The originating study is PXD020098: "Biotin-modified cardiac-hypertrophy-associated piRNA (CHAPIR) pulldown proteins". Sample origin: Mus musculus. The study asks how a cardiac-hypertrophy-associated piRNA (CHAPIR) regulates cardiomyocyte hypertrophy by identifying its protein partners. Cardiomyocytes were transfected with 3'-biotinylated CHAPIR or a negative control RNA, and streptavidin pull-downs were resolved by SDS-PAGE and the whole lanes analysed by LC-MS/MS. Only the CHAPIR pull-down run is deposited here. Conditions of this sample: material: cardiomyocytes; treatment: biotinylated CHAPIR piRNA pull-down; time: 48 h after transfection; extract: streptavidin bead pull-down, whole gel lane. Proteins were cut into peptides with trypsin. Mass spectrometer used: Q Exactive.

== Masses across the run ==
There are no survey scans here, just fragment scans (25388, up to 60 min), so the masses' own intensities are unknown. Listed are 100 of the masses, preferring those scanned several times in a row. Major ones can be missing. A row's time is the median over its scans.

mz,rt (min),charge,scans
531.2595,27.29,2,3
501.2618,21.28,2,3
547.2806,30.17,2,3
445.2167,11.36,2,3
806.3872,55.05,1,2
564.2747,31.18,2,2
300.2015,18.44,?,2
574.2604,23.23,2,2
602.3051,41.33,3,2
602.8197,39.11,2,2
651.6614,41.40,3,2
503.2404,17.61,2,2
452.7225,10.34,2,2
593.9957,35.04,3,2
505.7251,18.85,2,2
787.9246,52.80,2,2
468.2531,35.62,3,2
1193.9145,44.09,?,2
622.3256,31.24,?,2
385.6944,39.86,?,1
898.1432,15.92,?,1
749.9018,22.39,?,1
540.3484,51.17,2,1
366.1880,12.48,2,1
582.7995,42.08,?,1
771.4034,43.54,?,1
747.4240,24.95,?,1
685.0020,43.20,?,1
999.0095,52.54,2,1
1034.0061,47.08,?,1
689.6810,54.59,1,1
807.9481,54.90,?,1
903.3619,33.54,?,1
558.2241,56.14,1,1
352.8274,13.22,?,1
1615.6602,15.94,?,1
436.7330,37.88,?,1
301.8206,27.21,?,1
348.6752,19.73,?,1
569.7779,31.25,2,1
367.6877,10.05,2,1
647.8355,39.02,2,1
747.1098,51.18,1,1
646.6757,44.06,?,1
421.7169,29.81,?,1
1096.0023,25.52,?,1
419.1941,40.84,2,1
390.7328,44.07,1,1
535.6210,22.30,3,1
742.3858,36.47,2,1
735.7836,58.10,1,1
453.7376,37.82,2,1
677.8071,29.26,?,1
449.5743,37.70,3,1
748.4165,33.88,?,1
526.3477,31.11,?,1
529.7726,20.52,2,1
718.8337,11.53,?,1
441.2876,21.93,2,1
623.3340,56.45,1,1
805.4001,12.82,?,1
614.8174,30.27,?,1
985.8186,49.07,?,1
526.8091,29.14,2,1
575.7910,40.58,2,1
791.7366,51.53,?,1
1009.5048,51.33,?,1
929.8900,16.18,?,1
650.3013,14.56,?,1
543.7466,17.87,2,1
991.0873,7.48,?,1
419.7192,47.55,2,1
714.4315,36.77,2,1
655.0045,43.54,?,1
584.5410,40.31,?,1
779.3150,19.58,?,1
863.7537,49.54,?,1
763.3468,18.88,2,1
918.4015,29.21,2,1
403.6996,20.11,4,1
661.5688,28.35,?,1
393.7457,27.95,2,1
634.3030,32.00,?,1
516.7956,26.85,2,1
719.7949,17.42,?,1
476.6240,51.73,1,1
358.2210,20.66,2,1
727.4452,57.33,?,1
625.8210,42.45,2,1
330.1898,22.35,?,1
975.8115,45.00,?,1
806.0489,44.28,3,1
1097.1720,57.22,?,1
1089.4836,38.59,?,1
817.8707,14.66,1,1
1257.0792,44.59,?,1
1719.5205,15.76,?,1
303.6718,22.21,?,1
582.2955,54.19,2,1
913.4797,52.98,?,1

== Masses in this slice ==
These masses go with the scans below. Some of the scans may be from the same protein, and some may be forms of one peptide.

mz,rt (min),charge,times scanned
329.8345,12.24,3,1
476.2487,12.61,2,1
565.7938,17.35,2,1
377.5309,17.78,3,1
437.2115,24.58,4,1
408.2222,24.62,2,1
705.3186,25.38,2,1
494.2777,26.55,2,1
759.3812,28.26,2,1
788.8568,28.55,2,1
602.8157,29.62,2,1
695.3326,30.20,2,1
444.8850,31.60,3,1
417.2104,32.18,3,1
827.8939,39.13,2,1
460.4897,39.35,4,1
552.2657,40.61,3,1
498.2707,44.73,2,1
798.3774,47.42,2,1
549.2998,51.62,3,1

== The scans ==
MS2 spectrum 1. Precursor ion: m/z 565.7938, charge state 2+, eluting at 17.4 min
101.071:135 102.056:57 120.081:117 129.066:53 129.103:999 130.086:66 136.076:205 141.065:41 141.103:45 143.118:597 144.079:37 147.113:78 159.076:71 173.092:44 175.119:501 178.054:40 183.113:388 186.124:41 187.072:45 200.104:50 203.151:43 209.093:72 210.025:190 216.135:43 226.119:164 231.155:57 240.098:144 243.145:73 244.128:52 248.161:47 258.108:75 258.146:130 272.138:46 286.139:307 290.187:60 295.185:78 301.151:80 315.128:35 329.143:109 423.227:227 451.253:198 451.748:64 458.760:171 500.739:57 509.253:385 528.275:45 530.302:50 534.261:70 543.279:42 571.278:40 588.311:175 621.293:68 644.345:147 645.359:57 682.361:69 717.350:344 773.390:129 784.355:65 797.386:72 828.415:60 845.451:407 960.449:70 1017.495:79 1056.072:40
Fragment matches: 175.119 = y(1) +R | 588.311 = y(5) | 717.350 = y(6) +E | 845.451 = y(7) +K | 423.227 = y(7)^2+ | 1017.495 = y(8) +D[Carbamidomethyl] | 509.253 = y(8)^2+ | 286.139 = b(2) +LD[Carbamidomethyl] | 543.279 = b(4) +KE | 272.138 = b(4)^2+ | 571.278 = y(5)-17 | 828.415 = y(7)-17 | 500.739 = y(8)-17^2+ | 258.146 = a(2) | 315.128 = int(ENA) | 102.056 = imm(E)
Sequence: LD[Carbamidomethyl]KENALDR
Chance of being right: 75%
Other possibilities: LD[Carbamidomethyl]KENAIDR (confidence 15%)

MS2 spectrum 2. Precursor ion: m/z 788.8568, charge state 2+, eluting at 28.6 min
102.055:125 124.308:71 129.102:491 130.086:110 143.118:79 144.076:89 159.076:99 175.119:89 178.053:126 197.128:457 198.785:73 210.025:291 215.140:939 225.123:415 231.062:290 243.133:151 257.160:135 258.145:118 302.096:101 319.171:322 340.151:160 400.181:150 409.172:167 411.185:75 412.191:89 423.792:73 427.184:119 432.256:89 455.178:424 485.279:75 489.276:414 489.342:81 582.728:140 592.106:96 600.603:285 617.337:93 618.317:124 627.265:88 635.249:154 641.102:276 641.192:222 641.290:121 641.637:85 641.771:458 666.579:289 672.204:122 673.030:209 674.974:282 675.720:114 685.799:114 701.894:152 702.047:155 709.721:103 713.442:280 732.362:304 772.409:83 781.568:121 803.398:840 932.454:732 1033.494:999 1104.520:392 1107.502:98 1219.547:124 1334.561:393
Fragment matches: none
Sequence: no confident match

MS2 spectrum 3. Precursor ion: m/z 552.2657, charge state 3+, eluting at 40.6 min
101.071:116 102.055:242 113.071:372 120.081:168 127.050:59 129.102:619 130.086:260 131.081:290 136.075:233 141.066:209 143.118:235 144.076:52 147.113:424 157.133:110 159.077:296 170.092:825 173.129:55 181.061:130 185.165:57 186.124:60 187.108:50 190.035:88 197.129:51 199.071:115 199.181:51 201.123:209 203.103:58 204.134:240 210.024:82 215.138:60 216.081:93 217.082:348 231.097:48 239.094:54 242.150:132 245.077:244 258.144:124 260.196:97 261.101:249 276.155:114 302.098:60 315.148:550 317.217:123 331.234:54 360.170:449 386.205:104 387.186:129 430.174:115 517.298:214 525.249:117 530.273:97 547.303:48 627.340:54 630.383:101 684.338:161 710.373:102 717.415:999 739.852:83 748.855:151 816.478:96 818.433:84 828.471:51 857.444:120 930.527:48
Fragment matches: 147.113 = y(1) +K | 260.196 = y(2) +L | 331.234 = y(3) +A | 547.303 = y(5) +SE | 710.373 = y(6) +Y | 684.338 = y(11)^2+ | 748.855 = y(12)^2+ +E | 159.077 = b(2) +GT | 129.102 = y(1)-18 | 130.086 = y(1)-17 | 739.852 = y(12)-18^2+ | 141.066 = b(2)-18 | 131.081 = a(2) | 102.055 = imm(E) | 136.075 = imm(Y)
Sequence: GTED[Carbamidomethyl]ELDKYSEALK
Chance of being right: 25%
Other possibilities: GTEDELD[Carbamidomethyl]KYSEALK (confidence 25%); GTEDE[Carbamidomethyl]LDKYSEALK (confidence 15%); GTEDELDK[Carbamidomethyl]YSEALK (confidence 5%)

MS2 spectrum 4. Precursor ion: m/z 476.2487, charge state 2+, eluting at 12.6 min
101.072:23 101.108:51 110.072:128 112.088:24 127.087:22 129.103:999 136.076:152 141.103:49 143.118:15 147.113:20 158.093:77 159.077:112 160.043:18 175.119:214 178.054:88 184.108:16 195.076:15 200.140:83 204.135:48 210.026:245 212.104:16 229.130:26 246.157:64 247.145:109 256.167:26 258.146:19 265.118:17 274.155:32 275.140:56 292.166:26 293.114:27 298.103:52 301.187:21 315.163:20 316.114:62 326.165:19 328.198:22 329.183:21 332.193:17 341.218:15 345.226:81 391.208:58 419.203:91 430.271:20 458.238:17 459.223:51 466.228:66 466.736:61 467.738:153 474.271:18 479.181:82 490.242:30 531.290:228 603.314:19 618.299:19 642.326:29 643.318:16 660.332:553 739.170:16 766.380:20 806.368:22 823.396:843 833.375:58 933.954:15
Fragment matches: 175.119 = y(1) +R | 246.157 = y(2) +A | 345.226 = y(3) +V | 531.290 = y(4) +E[Carbamidomethyl] | 660.332 = y(5) +E | 823.396 = y(6) +Y | 292.166 = b(2) +KY | 158.093 = y(1)-17 | 229.130 = y(2)-17 | 328.198 = y(3)-17 | 642.326 = y(5)-18 | 806.368 = y(6)-17 | 274.155 = b(2)-18 | 275.140 = b(2)-17 | 101.108 = a(1) | 467.738 = precursor-17^2+ | 265.118 = int(YE-28) | 293.114 = int(YE) | 298.103 = int(EE[Carbamidomethyl]-18) | 316.114 = int(EE[Carbamidomethyl]) | 479.181 = int(YEE[Carbamidomethyl]) | 112.088 = imm(R-17) | 136.076 = imm(Y)
Sequence: KYEE[Carbamidomethyl]VAR
Chance of being right: 65%
Other possibilities: KYE[Carbamidomethyl]EVAR (confidence 10%)

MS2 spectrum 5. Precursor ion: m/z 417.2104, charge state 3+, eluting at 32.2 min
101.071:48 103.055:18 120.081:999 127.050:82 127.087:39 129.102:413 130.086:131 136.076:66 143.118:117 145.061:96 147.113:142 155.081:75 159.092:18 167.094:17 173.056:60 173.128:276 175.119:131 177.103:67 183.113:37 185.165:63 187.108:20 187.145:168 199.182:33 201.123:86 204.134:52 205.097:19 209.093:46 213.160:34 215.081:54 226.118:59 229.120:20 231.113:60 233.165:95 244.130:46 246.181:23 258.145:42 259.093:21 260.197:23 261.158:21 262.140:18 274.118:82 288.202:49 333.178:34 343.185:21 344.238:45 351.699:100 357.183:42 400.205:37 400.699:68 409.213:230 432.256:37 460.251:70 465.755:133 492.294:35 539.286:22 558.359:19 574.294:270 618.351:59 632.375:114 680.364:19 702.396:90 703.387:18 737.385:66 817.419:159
Fragment matches: 175.119 = y(1) +R | 288.202 = y(2) +L | 460.251 = y(3) +D[Carbamidomethyl] | 574.294 = y(4) +N | 702.396 = y(5) +K | 351.699 = y(5)^2+ | 817.419 = y(6) +D | 409.213 = y(6)^2+ | 465.755 = y(7)^2+ +I | 539.286 = y(8)^2+ +F | 173.056 = b(2) +DG | 343.185 = y(5)-17^2+ | 400.205 = y(6)-18^2+ | 400.699 = y(6)-17^2+ | 145.061 = a(2) | 177.103 = int(GF-28) | 201.123 = int(ID-28) | 205.097 = int(GF) | 229.120 = int(ID) | 233.165 = int(FI-28) | 244.130 = int(DK) | 261.158 = int(FI) | 120.081 = imm(F)
Sequence: DGFIDKND[Carbamidomethyl]LR
Chance of being right: 90%

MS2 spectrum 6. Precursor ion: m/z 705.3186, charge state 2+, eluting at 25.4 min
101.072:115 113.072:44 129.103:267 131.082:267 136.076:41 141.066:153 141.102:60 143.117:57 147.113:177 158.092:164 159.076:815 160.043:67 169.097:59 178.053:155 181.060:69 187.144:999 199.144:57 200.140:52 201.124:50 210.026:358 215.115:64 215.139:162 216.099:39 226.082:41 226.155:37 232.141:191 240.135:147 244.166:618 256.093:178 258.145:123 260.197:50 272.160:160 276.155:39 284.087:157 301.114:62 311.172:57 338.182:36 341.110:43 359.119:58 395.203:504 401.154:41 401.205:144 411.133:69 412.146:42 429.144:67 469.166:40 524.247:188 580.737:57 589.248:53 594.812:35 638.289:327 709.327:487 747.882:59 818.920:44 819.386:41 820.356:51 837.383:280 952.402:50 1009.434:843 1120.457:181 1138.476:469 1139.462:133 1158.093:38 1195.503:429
Fragment matches: 147.113 = y(1) +K | 1009.434 = y(9) | 1138.476 = y(10) +E | 159.076 = b(2) +AS | 272.160 = b(3) +L | 401.205 = b(4) +E | 129.103 = y(1)-18 | 1120.457 = y(10)-18 | 141.066 = b(2)-18 | 131.082 = a(2) | 244.166 = a(3)
Sequence: ASLELSDDDTESK
Chance of being right: 40%

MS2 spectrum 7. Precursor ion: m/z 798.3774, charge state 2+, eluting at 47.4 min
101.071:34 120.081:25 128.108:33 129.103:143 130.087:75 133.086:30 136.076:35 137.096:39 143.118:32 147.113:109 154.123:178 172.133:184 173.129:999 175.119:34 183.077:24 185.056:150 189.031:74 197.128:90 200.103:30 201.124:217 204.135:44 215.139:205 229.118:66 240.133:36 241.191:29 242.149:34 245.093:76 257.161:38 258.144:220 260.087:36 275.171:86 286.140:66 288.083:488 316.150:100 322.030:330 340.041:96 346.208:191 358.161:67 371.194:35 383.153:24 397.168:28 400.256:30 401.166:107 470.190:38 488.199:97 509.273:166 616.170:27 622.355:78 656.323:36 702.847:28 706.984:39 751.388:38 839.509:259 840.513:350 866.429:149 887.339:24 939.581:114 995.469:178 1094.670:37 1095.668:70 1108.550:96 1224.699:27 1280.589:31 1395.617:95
Fragment matches: 147.113 = y(1) +K | 275.171 = y(2) +Q | 346.208 = y(3) +A | 509.273 = y(4) +Y | 622.355 = y(5) +L | 751.388 = y(6) +E | 866.429 = y(7) +D | 995.469 = y(8) +E | 1108.550 = y(9) +L | 1280.589 = y(10) +D[Carbamidomethyl] | 1395.617 = y(11) +D | 201.124 = b(2) +SI | 316.150 = b(3) +D | 488.199 = b(4) +D[Carbamidomethyl] | 129.103 = y(1)-18 | 130.087 = y(1)-17 | 257.161 = y(2)-18 | 258.144 = y(2)-17 | 470.190 = b(4)-18 | 173.129 = a(2) | 200.103 = int(AQ) | 229.118 = int(ID) | 260.087 = int(DD[Carbamidomethyl]-28) | 286.140 = int(D[Carbamidomethyl]L) | 288.083 = int(DD[Carbamidomethyl]) | 358.161 = int(LED) | 401.166 = int(IDD[Carbamidomethyl]) | 101.071 = imm(Q) | 136.076 = imm(Y)
Sequence: SIDD[Carbamidomethyl]LEDELYAQK
Chance of being right: 90%

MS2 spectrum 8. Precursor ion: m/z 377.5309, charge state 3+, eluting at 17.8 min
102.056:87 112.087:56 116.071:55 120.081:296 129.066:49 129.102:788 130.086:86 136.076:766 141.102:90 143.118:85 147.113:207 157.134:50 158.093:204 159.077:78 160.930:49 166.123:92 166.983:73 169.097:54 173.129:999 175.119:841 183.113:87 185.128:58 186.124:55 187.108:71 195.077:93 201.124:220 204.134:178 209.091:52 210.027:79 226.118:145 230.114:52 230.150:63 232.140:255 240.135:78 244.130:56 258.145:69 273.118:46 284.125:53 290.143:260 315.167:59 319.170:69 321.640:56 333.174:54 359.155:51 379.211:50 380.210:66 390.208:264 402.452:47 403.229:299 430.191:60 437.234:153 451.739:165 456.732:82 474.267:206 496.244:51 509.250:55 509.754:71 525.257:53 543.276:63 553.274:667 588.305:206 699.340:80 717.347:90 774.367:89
Fragment matches: 175.119 = y(1) +R | 290.143 = y(2) +D | 403.229 = y(3) +L | 474.267 = y(4) +A | 588.305 = y(5) +N | 717.347 = y(6) +E | 451.739 = y(7)^2+ +K[Carbamidomethyl] | 509.250 = y(8)^2+ +D | 543.276 = b(4) | 158.093 = y(1)-17 | 273.118 = y(2)-17 | 699.340 = y(6)-18 | 525.257 = b(4)-18 | 201.124 = a(2) | 430.191 = int(DK[Carbamidomethyl]E) | 102.056 = imm(E) | 112.087 = imm(R-17)
Sequence: LDK[Carbamidomethyl]ENALDR
Chance of being right: 50%
Other possibilities: LDK[Carbamidomethyl]ENAIDR (confidence 10%); LDKE[Carbamidomethyl]NAIDR (confidence 5%)

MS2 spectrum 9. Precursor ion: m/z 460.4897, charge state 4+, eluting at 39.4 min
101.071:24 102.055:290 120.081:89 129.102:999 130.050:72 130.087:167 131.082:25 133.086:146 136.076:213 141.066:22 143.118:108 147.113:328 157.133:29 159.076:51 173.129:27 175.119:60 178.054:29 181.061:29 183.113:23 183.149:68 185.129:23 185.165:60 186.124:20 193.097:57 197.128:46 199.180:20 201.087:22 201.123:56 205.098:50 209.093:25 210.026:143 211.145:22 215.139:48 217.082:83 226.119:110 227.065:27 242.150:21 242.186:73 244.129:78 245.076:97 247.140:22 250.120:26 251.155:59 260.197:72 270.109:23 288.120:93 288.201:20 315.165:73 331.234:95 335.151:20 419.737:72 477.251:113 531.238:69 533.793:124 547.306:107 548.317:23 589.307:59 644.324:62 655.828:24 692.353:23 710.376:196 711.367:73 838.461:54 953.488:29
Fragment matches: 147.113 = y(1) +K | 260.197 = y(2) +L | 331.234 = y(3) +A | 547.306 = y(5) +SE | 710.376 = y(6) +Y | 838.461 = y(7) +K | 419.737 = y(7)^2+ | 953.488 = y(8) +D | 477.251 = y(8)^2+ | 533.793 = y(9)^2+ +L | 655.828 = y(11)^2+ +DE | 242.186 = b(2) +LK | 644.324 = b(6) | 129.102 = y(1)-18 | 130.087 = y(1)-17 | 589.307 = y(10)-18^2+ | 270.109 = int(GTE-18) | 288.120 = int(GTE) | 102.055 = imm(E) | 136.076 = imm(Y)
Sequence: LKGTEDELDKYSEALK
Chance of being right: 99%

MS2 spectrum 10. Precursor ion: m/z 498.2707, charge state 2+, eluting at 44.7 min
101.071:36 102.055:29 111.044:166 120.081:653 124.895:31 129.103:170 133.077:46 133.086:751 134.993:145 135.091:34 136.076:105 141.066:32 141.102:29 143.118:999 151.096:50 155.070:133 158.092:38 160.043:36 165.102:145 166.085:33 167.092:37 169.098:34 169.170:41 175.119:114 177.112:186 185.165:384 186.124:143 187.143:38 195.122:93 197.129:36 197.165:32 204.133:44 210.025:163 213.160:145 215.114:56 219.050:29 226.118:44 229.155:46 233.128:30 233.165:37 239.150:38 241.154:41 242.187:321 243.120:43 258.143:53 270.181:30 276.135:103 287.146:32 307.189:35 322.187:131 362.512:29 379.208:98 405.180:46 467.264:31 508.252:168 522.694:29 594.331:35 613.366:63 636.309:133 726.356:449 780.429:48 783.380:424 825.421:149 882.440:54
Fragment matches: 175.119 = y(1) +R | 322.187 = y(2) +F | 508.252 = y(3) +E[Carbamidomethyl] | 636.309 = y(4) +Q | 783.380 = y(5) +F | 882.440 = y(6) +V | 213.160 = b(2) +IV | 158.092 = y(1)-17 | 185.165 = a(2) | 101.071 = imm(Q) | 120.081 = imm(F)
Sequence: IVFQE[Carbamidomethyl]FR
Chance of being right: 75%

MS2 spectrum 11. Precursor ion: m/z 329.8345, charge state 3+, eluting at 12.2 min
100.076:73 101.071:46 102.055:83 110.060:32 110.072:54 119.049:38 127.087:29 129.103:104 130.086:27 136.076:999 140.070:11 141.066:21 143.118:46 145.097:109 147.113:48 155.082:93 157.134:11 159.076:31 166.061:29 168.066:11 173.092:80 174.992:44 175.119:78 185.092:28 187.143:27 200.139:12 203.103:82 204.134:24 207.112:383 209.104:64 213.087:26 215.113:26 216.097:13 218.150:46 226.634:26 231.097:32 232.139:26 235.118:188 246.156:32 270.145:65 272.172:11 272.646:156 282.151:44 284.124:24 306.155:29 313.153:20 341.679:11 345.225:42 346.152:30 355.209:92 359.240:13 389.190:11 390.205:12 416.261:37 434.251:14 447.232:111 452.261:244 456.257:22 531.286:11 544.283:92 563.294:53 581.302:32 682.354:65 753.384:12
Fragment matches: 147.113 = y(1) +K | 218.150 = y(2) +A | 355.209 = y(3) +H | 452.261 = y(4) +P | 226.634 = y(4)^2+ | 581.302 = y(5) +E | 682.354 = y(6) +T | 341.679 = y(6)^2+ | 753.384 = y(7) +A | 306.155 = y(8)^3+ +Y | 129.103 = y(1)-18 | 130.086 = y(1)-17 | 200.139 = y(2)-18 | 434.251 = y(4)-18 | 563.294 = y(5)-18 | 282.151 = y(5)-18^2+ | 207.112 = a(2) | 145.097 = int(AT-28) | 155.082 = int(AT-18) | 173.092 = int(AT) | 203.103 = int(TE-28) | 209.104 = int(HA) | 213.087 = int(TE-18) | 231.097 = int(TE) | 235.118 = int(PH) | 102.055 = imm(E) | 110.072 = imm(H) | 136.076 = imm(Y)
Sequence: AYATEPHAK
Chance of being right: 99%

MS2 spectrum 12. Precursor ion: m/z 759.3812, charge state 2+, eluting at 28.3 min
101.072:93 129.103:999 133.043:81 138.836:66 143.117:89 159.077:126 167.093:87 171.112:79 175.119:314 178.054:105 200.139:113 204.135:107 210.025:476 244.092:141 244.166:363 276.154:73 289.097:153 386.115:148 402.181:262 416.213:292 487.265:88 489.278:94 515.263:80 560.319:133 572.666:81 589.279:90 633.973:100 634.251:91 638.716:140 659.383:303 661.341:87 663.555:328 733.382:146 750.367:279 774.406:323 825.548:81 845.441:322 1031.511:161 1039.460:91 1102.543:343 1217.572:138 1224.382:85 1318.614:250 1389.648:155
Fragment matches: 175.119 = y(1) +R | 489.278 = y(4) +SLN | 560.319 = y(5) +A | 659.383 = y(6) +V | 774.406 = y(7) +D | 845.441 = y(8) +A | 1031.511 = y(9) +E[Carbamidomethyl] | 1102.543 = y(10) +A | 1217.572 = y(11) +D | 1318.614 = y(12) +T | 1389.648 = y(13) +A | 200.139 = b(2) +KA | 416.213 = b(4) +TD | 750.367 = precursor-18^2+
Sequence: KATDAE[Carbamidomethyl]ADVASLNR
Chance of being right: 90%

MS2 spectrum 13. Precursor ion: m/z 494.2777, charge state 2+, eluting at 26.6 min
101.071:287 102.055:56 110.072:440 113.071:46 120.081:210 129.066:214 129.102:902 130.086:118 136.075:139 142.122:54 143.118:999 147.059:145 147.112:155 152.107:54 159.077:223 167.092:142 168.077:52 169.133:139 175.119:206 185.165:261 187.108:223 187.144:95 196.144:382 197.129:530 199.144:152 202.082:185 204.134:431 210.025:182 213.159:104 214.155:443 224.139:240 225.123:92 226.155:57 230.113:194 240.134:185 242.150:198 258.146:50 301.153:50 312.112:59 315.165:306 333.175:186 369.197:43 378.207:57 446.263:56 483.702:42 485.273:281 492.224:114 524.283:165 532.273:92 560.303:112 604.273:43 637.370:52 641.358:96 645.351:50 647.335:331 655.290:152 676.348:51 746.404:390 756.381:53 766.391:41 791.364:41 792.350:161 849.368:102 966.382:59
Fragment matches: 147.112 = y(1) +K | 333.175 = y(2) +E[Carbamidomethyl] | 446.263 = y(3) +L | 560.303 = y(4) +N | 647.335 = y(5) +S | 746.404 = y(6) +V | 242.150 = b(2) +QI | 129.102 = y(1)-18 | 130.086 = y(1)-17 | 315.165 = y(2)-18 | 224.139 = b(2)-18 | 225.123 = b(2)-17 | 524.283 = b(5)-18 | 637.370 = b(6)-18 | 101.071 = a(1) | 214.155 = a(2) | 485.273 = precursor-18^2+ | 301.153 = int(VSN)
Sequence: QIVSNLE[Carbamidomethyl]K
Chance of being right: 60%
Other possibilities: QLVSNLE[Carbamidomethyl]K (confidence 15%)

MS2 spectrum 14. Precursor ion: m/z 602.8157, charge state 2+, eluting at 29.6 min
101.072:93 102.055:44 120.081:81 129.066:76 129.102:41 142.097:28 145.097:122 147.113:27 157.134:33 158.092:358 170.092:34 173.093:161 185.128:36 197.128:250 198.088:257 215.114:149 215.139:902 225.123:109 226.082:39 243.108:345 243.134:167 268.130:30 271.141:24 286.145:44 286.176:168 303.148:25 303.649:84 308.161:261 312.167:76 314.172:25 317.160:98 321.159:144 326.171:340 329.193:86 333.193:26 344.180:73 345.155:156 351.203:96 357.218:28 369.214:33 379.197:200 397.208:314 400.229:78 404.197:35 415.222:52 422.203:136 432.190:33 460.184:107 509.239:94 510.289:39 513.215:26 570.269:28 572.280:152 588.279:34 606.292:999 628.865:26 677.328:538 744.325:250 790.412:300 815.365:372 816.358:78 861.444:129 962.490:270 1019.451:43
Fragment matches: 147.113 = y(1) +K | 790.412 = y(7) | 861.444 = y(8) +A | 215.139 = b(2) +TI | 344.180 = b(3) +E | 415.222 = b(4) +A | 129.102 = y(1)-18 | 197.128 = b(2)-18 | 326.171 = b(3)-18 | 397.208 = b(4)-18 | 314.172 = int(IEA) | 101.072 = imm(Q) | 102.055 = imm(E)
Sequence: TIEAENQSGKK
Chance of being right: 25%

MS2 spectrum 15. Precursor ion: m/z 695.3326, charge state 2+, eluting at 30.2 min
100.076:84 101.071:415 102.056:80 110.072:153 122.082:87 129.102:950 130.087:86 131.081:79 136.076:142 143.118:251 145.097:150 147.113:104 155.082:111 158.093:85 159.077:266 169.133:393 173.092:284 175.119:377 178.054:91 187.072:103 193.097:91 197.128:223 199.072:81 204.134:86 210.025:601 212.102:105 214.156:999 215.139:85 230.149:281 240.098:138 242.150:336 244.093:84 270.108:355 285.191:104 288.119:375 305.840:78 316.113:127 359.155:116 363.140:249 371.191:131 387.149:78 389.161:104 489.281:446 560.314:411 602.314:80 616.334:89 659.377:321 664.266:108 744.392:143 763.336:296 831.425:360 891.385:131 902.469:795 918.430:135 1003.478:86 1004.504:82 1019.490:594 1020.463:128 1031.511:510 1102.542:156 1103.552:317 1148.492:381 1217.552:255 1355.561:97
Relative to scan 12, this peptide measures about 128.10 Da lighter. Shared peaks include that scan's y(1), y(4), y(5), y(6), y(9), y(10) and y(11). Shifted by that mass: scan 12's b(4) to 288.119 (b(3) here).
Fragment matches: 175.119 = y(1) +R | 489.281 = y(4) +SLN | 560.314 = y(5) +A | 659.377 = y(6) +V | 831.425 = y(7) +D[Carbamidomethyl] | 902.469 = y(8) +A | 1031.511 = y(9) +E | 1102.542 = y(10) +A | 1217.552 = y(11) +D | 173.092 = b(2) +AT | 288.119 = b(3) +D | 359.155 = b(4) +A | 158.093 = y(1)-17 | 155.082 = b(2)-18 | 270.108 = b(3)-18 | 145.097 = a(2) | 316.113 = int(DAE) | 387.149 = int(DAEA) | 102.056 = imm(E)
Sequence: ATDAEAD[Carbamidomethyl]VASLNR
Chance of being right: 90%

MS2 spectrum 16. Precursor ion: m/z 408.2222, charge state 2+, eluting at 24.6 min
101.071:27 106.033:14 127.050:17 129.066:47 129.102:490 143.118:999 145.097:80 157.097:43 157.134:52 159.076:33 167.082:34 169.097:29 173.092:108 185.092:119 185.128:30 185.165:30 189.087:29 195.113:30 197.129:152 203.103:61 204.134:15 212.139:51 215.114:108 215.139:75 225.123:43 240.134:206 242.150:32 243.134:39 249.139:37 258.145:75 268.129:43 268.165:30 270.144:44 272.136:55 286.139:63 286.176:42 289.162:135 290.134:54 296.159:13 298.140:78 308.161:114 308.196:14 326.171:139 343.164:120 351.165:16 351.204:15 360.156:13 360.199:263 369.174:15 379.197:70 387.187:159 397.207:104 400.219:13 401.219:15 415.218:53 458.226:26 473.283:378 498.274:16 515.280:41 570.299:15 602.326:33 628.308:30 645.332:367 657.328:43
Fragment matches: 289.162 = y(2) +NR | 360.199 = y(3) +A | 473.283 = y(4) +L | 645.332 = y(5) +D[Carbamidomethyl] | 343.164 = b(3) +GID[Carbamidomethyl] | 272.136 = y(2)-17 | 628.308 = y(5)-17 | 143.118 = a(2) | 157.134 = int(LA-28) | 185.128 = int(LA) | 258.145 = int(ID[Carbamidomethyl]-28) | 286.139 = int(ID[Carbamidomethyl])
Sequence: GID[Carbamidomethyl]LANR
Chance of being right: 55%

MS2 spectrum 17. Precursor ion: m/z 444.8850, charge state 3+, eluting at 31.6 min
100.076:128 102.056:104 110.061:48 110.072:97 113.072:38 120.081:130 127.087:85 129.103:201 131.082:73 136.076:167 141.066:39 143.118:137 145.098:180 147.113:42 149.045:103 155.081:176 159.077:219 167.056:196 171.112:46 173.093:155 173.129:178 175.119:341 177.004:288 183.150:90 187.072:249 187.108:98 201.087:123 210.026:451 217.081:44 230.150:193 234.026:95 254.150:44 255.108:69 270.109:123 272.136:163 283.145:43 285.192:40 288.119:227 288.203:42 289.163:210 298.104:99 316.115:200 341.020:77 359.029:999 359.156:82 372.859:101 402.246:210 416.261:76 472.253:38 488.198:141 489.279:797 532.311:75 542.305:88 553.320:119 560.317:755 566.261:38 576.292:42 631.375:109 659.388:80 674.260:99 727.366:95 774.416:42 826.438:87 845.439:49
Against scan 15, this peptide measures about 57.02 Da lighter. The peaks in common include scan 15's b(2), b(3), b(4), y(1), y(4), y(5) and y(6). Shifted by that mass: that scan's y(7) to 774.416, y(8) to 845.439.
Fragment matches: 175.119 = y(1) +R | 289.163 = y(2) +N | 402.246 = y(3) +L | 489.279 = y(4) +S | 560.317 = y(5) +A | 659.388 = y(6) +V | 774.416 = y(7) +D | 845.439 = y(8) +A | 173.093 = b(2) +AT | 288.119 = b(3) +D | 359.156 = b(4) +A | 488.198 = b(5) +E | 674.260 = b(7) +AD | 272.136 = y(2)-17 | 472.253 = y(4)-17 | 542.305 = y(5)-18 | 155.081 = b(2)-18 | 270.109 = b(3)-18 | 145.098 = a(2) | 298.104 = int(DAE-18) | 316.115 = int(DAE) | 102.056 = imm(E)
Sequence: ATDAEADVASLNR
Chance of being right: 99%

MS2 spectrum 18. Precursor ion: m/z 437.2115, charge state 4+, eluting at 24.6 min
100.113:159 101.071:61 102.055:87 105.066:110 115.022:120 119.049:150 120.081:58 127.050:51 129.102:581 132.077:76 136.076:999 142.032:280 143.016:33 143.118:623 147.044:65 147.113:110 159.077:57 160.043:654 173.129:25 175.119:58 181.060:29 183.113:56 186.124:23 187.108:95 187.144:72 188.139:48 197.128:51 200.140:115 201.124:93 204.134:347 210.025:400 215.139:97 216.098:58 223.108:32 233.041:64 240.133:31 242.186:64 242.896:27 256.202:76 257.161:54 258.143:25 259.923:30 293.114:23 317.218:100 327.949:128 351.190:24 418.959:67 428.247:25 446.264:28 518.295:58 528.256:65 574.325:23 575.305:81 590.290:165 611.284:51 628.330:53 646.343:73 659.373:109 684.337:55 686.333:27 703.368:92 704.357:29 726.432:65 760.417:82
Fragment matches: 204.134 = y(1) +K[Carbamidomethyl] | 317.218 = y(2) +I | 446.264 = y(3) +E | 575.305 = y(4) +E | 704.357 = y(5) +E | 684.337 = y(10)^2+ | 528.256 = y(12)^3+ +SQ | 186.124 = y(1)-18 | 187.108 = y(1)-17 | 428.247 = y(3)-18 | 686.333 = y(5)-18 | 611.284 = y(9)-18^2+ | 223.108 = a(2) | 101.071 = imm(Q) | 102.055 = imm(E) | 136.076 = imm(Y)
Sequence: YSQKEDKYEEEIK[Carbamidomethyl]
Chance of being right: 65%
Other possibilities: YSQKEDKYEEE[Carbamidomethyl]IK (confidence 5%)

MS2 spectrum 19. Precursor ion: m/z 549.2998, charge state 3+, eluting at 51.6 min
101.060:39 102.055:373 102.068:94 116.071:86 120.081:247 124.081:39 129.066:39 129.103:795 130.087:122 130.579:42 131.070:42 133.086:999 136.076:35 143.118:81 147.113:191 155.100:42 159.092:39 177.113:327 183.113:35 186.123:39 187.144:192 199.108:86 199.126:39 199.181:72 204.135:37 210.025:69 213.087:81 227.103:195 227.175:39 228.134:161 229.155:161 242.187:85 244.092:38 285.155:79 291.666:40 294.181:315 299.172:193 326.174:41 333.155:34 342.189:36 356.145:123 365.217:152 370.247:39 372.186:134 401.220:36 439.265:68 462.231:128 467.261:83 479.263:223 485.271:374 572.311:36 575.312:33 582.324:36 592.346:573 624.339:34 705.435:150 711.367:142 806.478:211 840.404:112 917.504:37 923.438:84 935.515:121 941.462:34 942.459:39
Fragment matches: 147.113 = y(1) +K | 294.181 = y(2) +F | 365.217 = y(3) +A | 183.113 = y(3)^2+ | 479.263 = y(4) +N | 592.346 = y(5) +L | 705.435 = y(6) +I | 806.478 = y(7) +T | 935.515 = y(8) +E | 242.187 = b(2) +LK | 370.247 = b(4) +GA | 485.271 = b(5) +D | 582.324 = b(6) +P | 291.666 = b(6)^2+ | 711.367 = b(7) +E | 840.404 = b(8) +E | 941.462 = b(9) +T | 129.103 = y(1)-18 | 130.087 = y(1)-17 | 462.231 = y(4)-17 | 575.312 = y(5)-17 | 917.504 = y(8)-18 | 572.311 = y(10)-18^2+ | 177.113 = b(4)-17^2+ | 467.261 = b(5)-18 | 923.438 = b(9)-18 | 129.066 = int(GA) | 186.123 = int(KG) | 199.108 = int(PE-28) | 199.181 = int(IL-28) | 213.087 = int(DP) | 227.103 = int(PE) | 227.175 = int(IL) | 228.134 = int(LN) | 244.092 = int(GAD) | 299.172 = int(LNA) | 333.155 = int(NAF) | 356.145 = int(PEE) | 372.186 = int(KGAD) | 102.055 = imm(E) | 120.081 = imm(F) | 942.459 = b(9) iso1
Sequence: LKGADPEETILNAFK
Chance of being right: 99%

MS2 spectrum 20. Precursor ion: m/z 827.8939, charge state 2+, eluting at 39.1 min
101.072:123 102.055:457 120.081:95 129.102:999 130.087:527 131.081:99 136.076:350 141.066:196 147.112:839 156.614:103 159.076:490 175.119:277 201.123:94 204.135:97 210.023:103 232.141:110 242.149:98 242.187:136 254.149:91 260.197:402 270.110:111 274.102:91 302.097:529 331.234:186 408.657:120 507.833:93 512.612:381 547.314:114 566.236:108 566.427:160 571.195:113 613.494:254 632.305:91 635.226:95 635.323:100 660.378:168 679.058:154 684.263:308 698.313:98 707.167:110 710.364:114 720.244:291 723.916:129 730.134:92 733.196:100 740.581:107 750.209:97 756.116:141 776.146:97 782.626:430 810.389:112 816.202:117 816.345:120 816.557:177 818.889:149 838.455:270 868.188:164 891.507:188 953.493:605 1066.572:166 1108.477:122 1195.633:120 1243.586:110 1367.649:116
Compared with scan 9, the neutral mass is about 184.16 Da lighter. The peaks in common include scan 9's y(1), y(2), y(3), y(5), y(6), y(7) and y(8).
Fragment matches: 147.112 = y(1) +K | 260.197 = y(2) +L | 331.234 = y(3) +A | 547.314 = y(5) +SE | 710.364 = y(6) +Y | 838.455 = y(7) +K | 953.493 = y(8) +D | 1066.572 = y(9) +L | 1195.633 = y(10) +E | 1367.649 = y(11) +D[Carbamidomethyl] | 159.076 = b(2) +GT | 1108.477 = b(9) | 698.313 = b(12)^2+ +SEA | 129.102 = y(1)-18 | 130.087 = y(1)-17 | 242.187 = y(2)-18 | 141.066 = b(2)-18 | 270.110 = b(3)-18 | 571.195 = b(5)-18 | 131.081 = a(2) | 818.889 = precursor-18^2+ | 102.055 = imm(E) | 136.076 = imm(Y)
Sequence: GTED[Carbamidomethyl]ELDKYSEALK
Chance of being right: 70%

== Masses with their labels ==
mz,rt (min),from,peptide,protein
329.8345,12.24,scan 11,AYATEPHAK,Tnni3
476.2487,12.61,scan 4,KYEE[Carbamidomethyl]VAR (uncertain),"Tpm1 (or a close relative), if the peptide is right"
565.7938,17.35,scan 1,LD[Carbamidomethyl]KENALDR (I or L uncertain),Tpm1 (or a close relative)
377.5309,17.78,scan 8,LDK[Carbamidomethyl]ENALDR (uncertain),"Tpm1 (or a close relative), if the peptide is right"
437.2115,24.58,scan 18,YSQKEDKYEEEIK[Carbamidomethyl] (uncertain),"Tpm1 (or a close relative), if the peptide is right"
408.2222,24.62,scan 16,GID[Carbamidomethyl]LANR (uncertain),"Ttn, if the peptide is right"
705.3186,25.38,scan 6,ASLELSDDDTESK (only a guess),"Myh10, if the peptide is right"
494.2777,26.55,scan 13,QIVSNLE[Carbamidomethyl]K (uncertain),"Myh10 (or a close relative), if the peptide is right"
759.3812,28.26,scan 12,KATDAE[Carbamidomethyl]ADVASLNR,Tpm1 (or a close relative)
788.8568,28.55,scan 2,no label,-
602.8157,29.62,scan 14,TIEAENQSGKK (only a guess),"Ttn, if the peptide is right"
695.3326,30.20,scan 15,ATDAEAD[Carbamidomethyl]VASLNR,Tpm1 (or a close relative)
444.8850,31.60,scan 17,ATDAEADVASLNR,Tpm1 (or a close relative)
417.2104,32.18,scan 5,DGFIDKND[Carbamidomethyl]LR,Myl2
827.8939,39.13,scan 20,GTED[Carbamidomethyl]ELDKYSEALK (uncertain),"Tpm1 (or a close relative), if the peptide is right"
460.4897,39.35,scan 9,LKGTEDELDKYSEALK,Tpm1 (or a close relative)
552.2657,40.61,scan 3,GTED[Carbamidomethyl]ELDKYSEALK (only a guess),"Tpm1 (or a close relative), if the peptide is right"
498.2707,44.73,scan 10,IVFQE[Carbamidomethyl]FR (uncertain),"Myh10 (or a close relative), if the peptide is right"
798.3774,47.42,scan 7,SIDD[Carbamidomethyl]LEDELYAQK,Tpm1
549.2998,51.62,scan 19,LKGADPEETILNAFK,Myl2

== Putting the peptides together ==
- Scans 1, 7, 9, 12, 15 and 17: 5 peptides of Tropomyosin alpha-1 chain (Tpm1, P58771). These scans cover residues 13-21, 50-65, 77-90 and 252-264 of its 284 residues. 4 of the peptides could also come from a close relative. Scans 3, 4, 8, 18 and 20 may belong here too.
- Scans 5 and 19: 2 peptides of Myosin regulatory light chain 2, ventricular/cardiac muscle isoform (Myl2, P51667). These scans cover residues 41-50 and 90-104 of its 166 residues.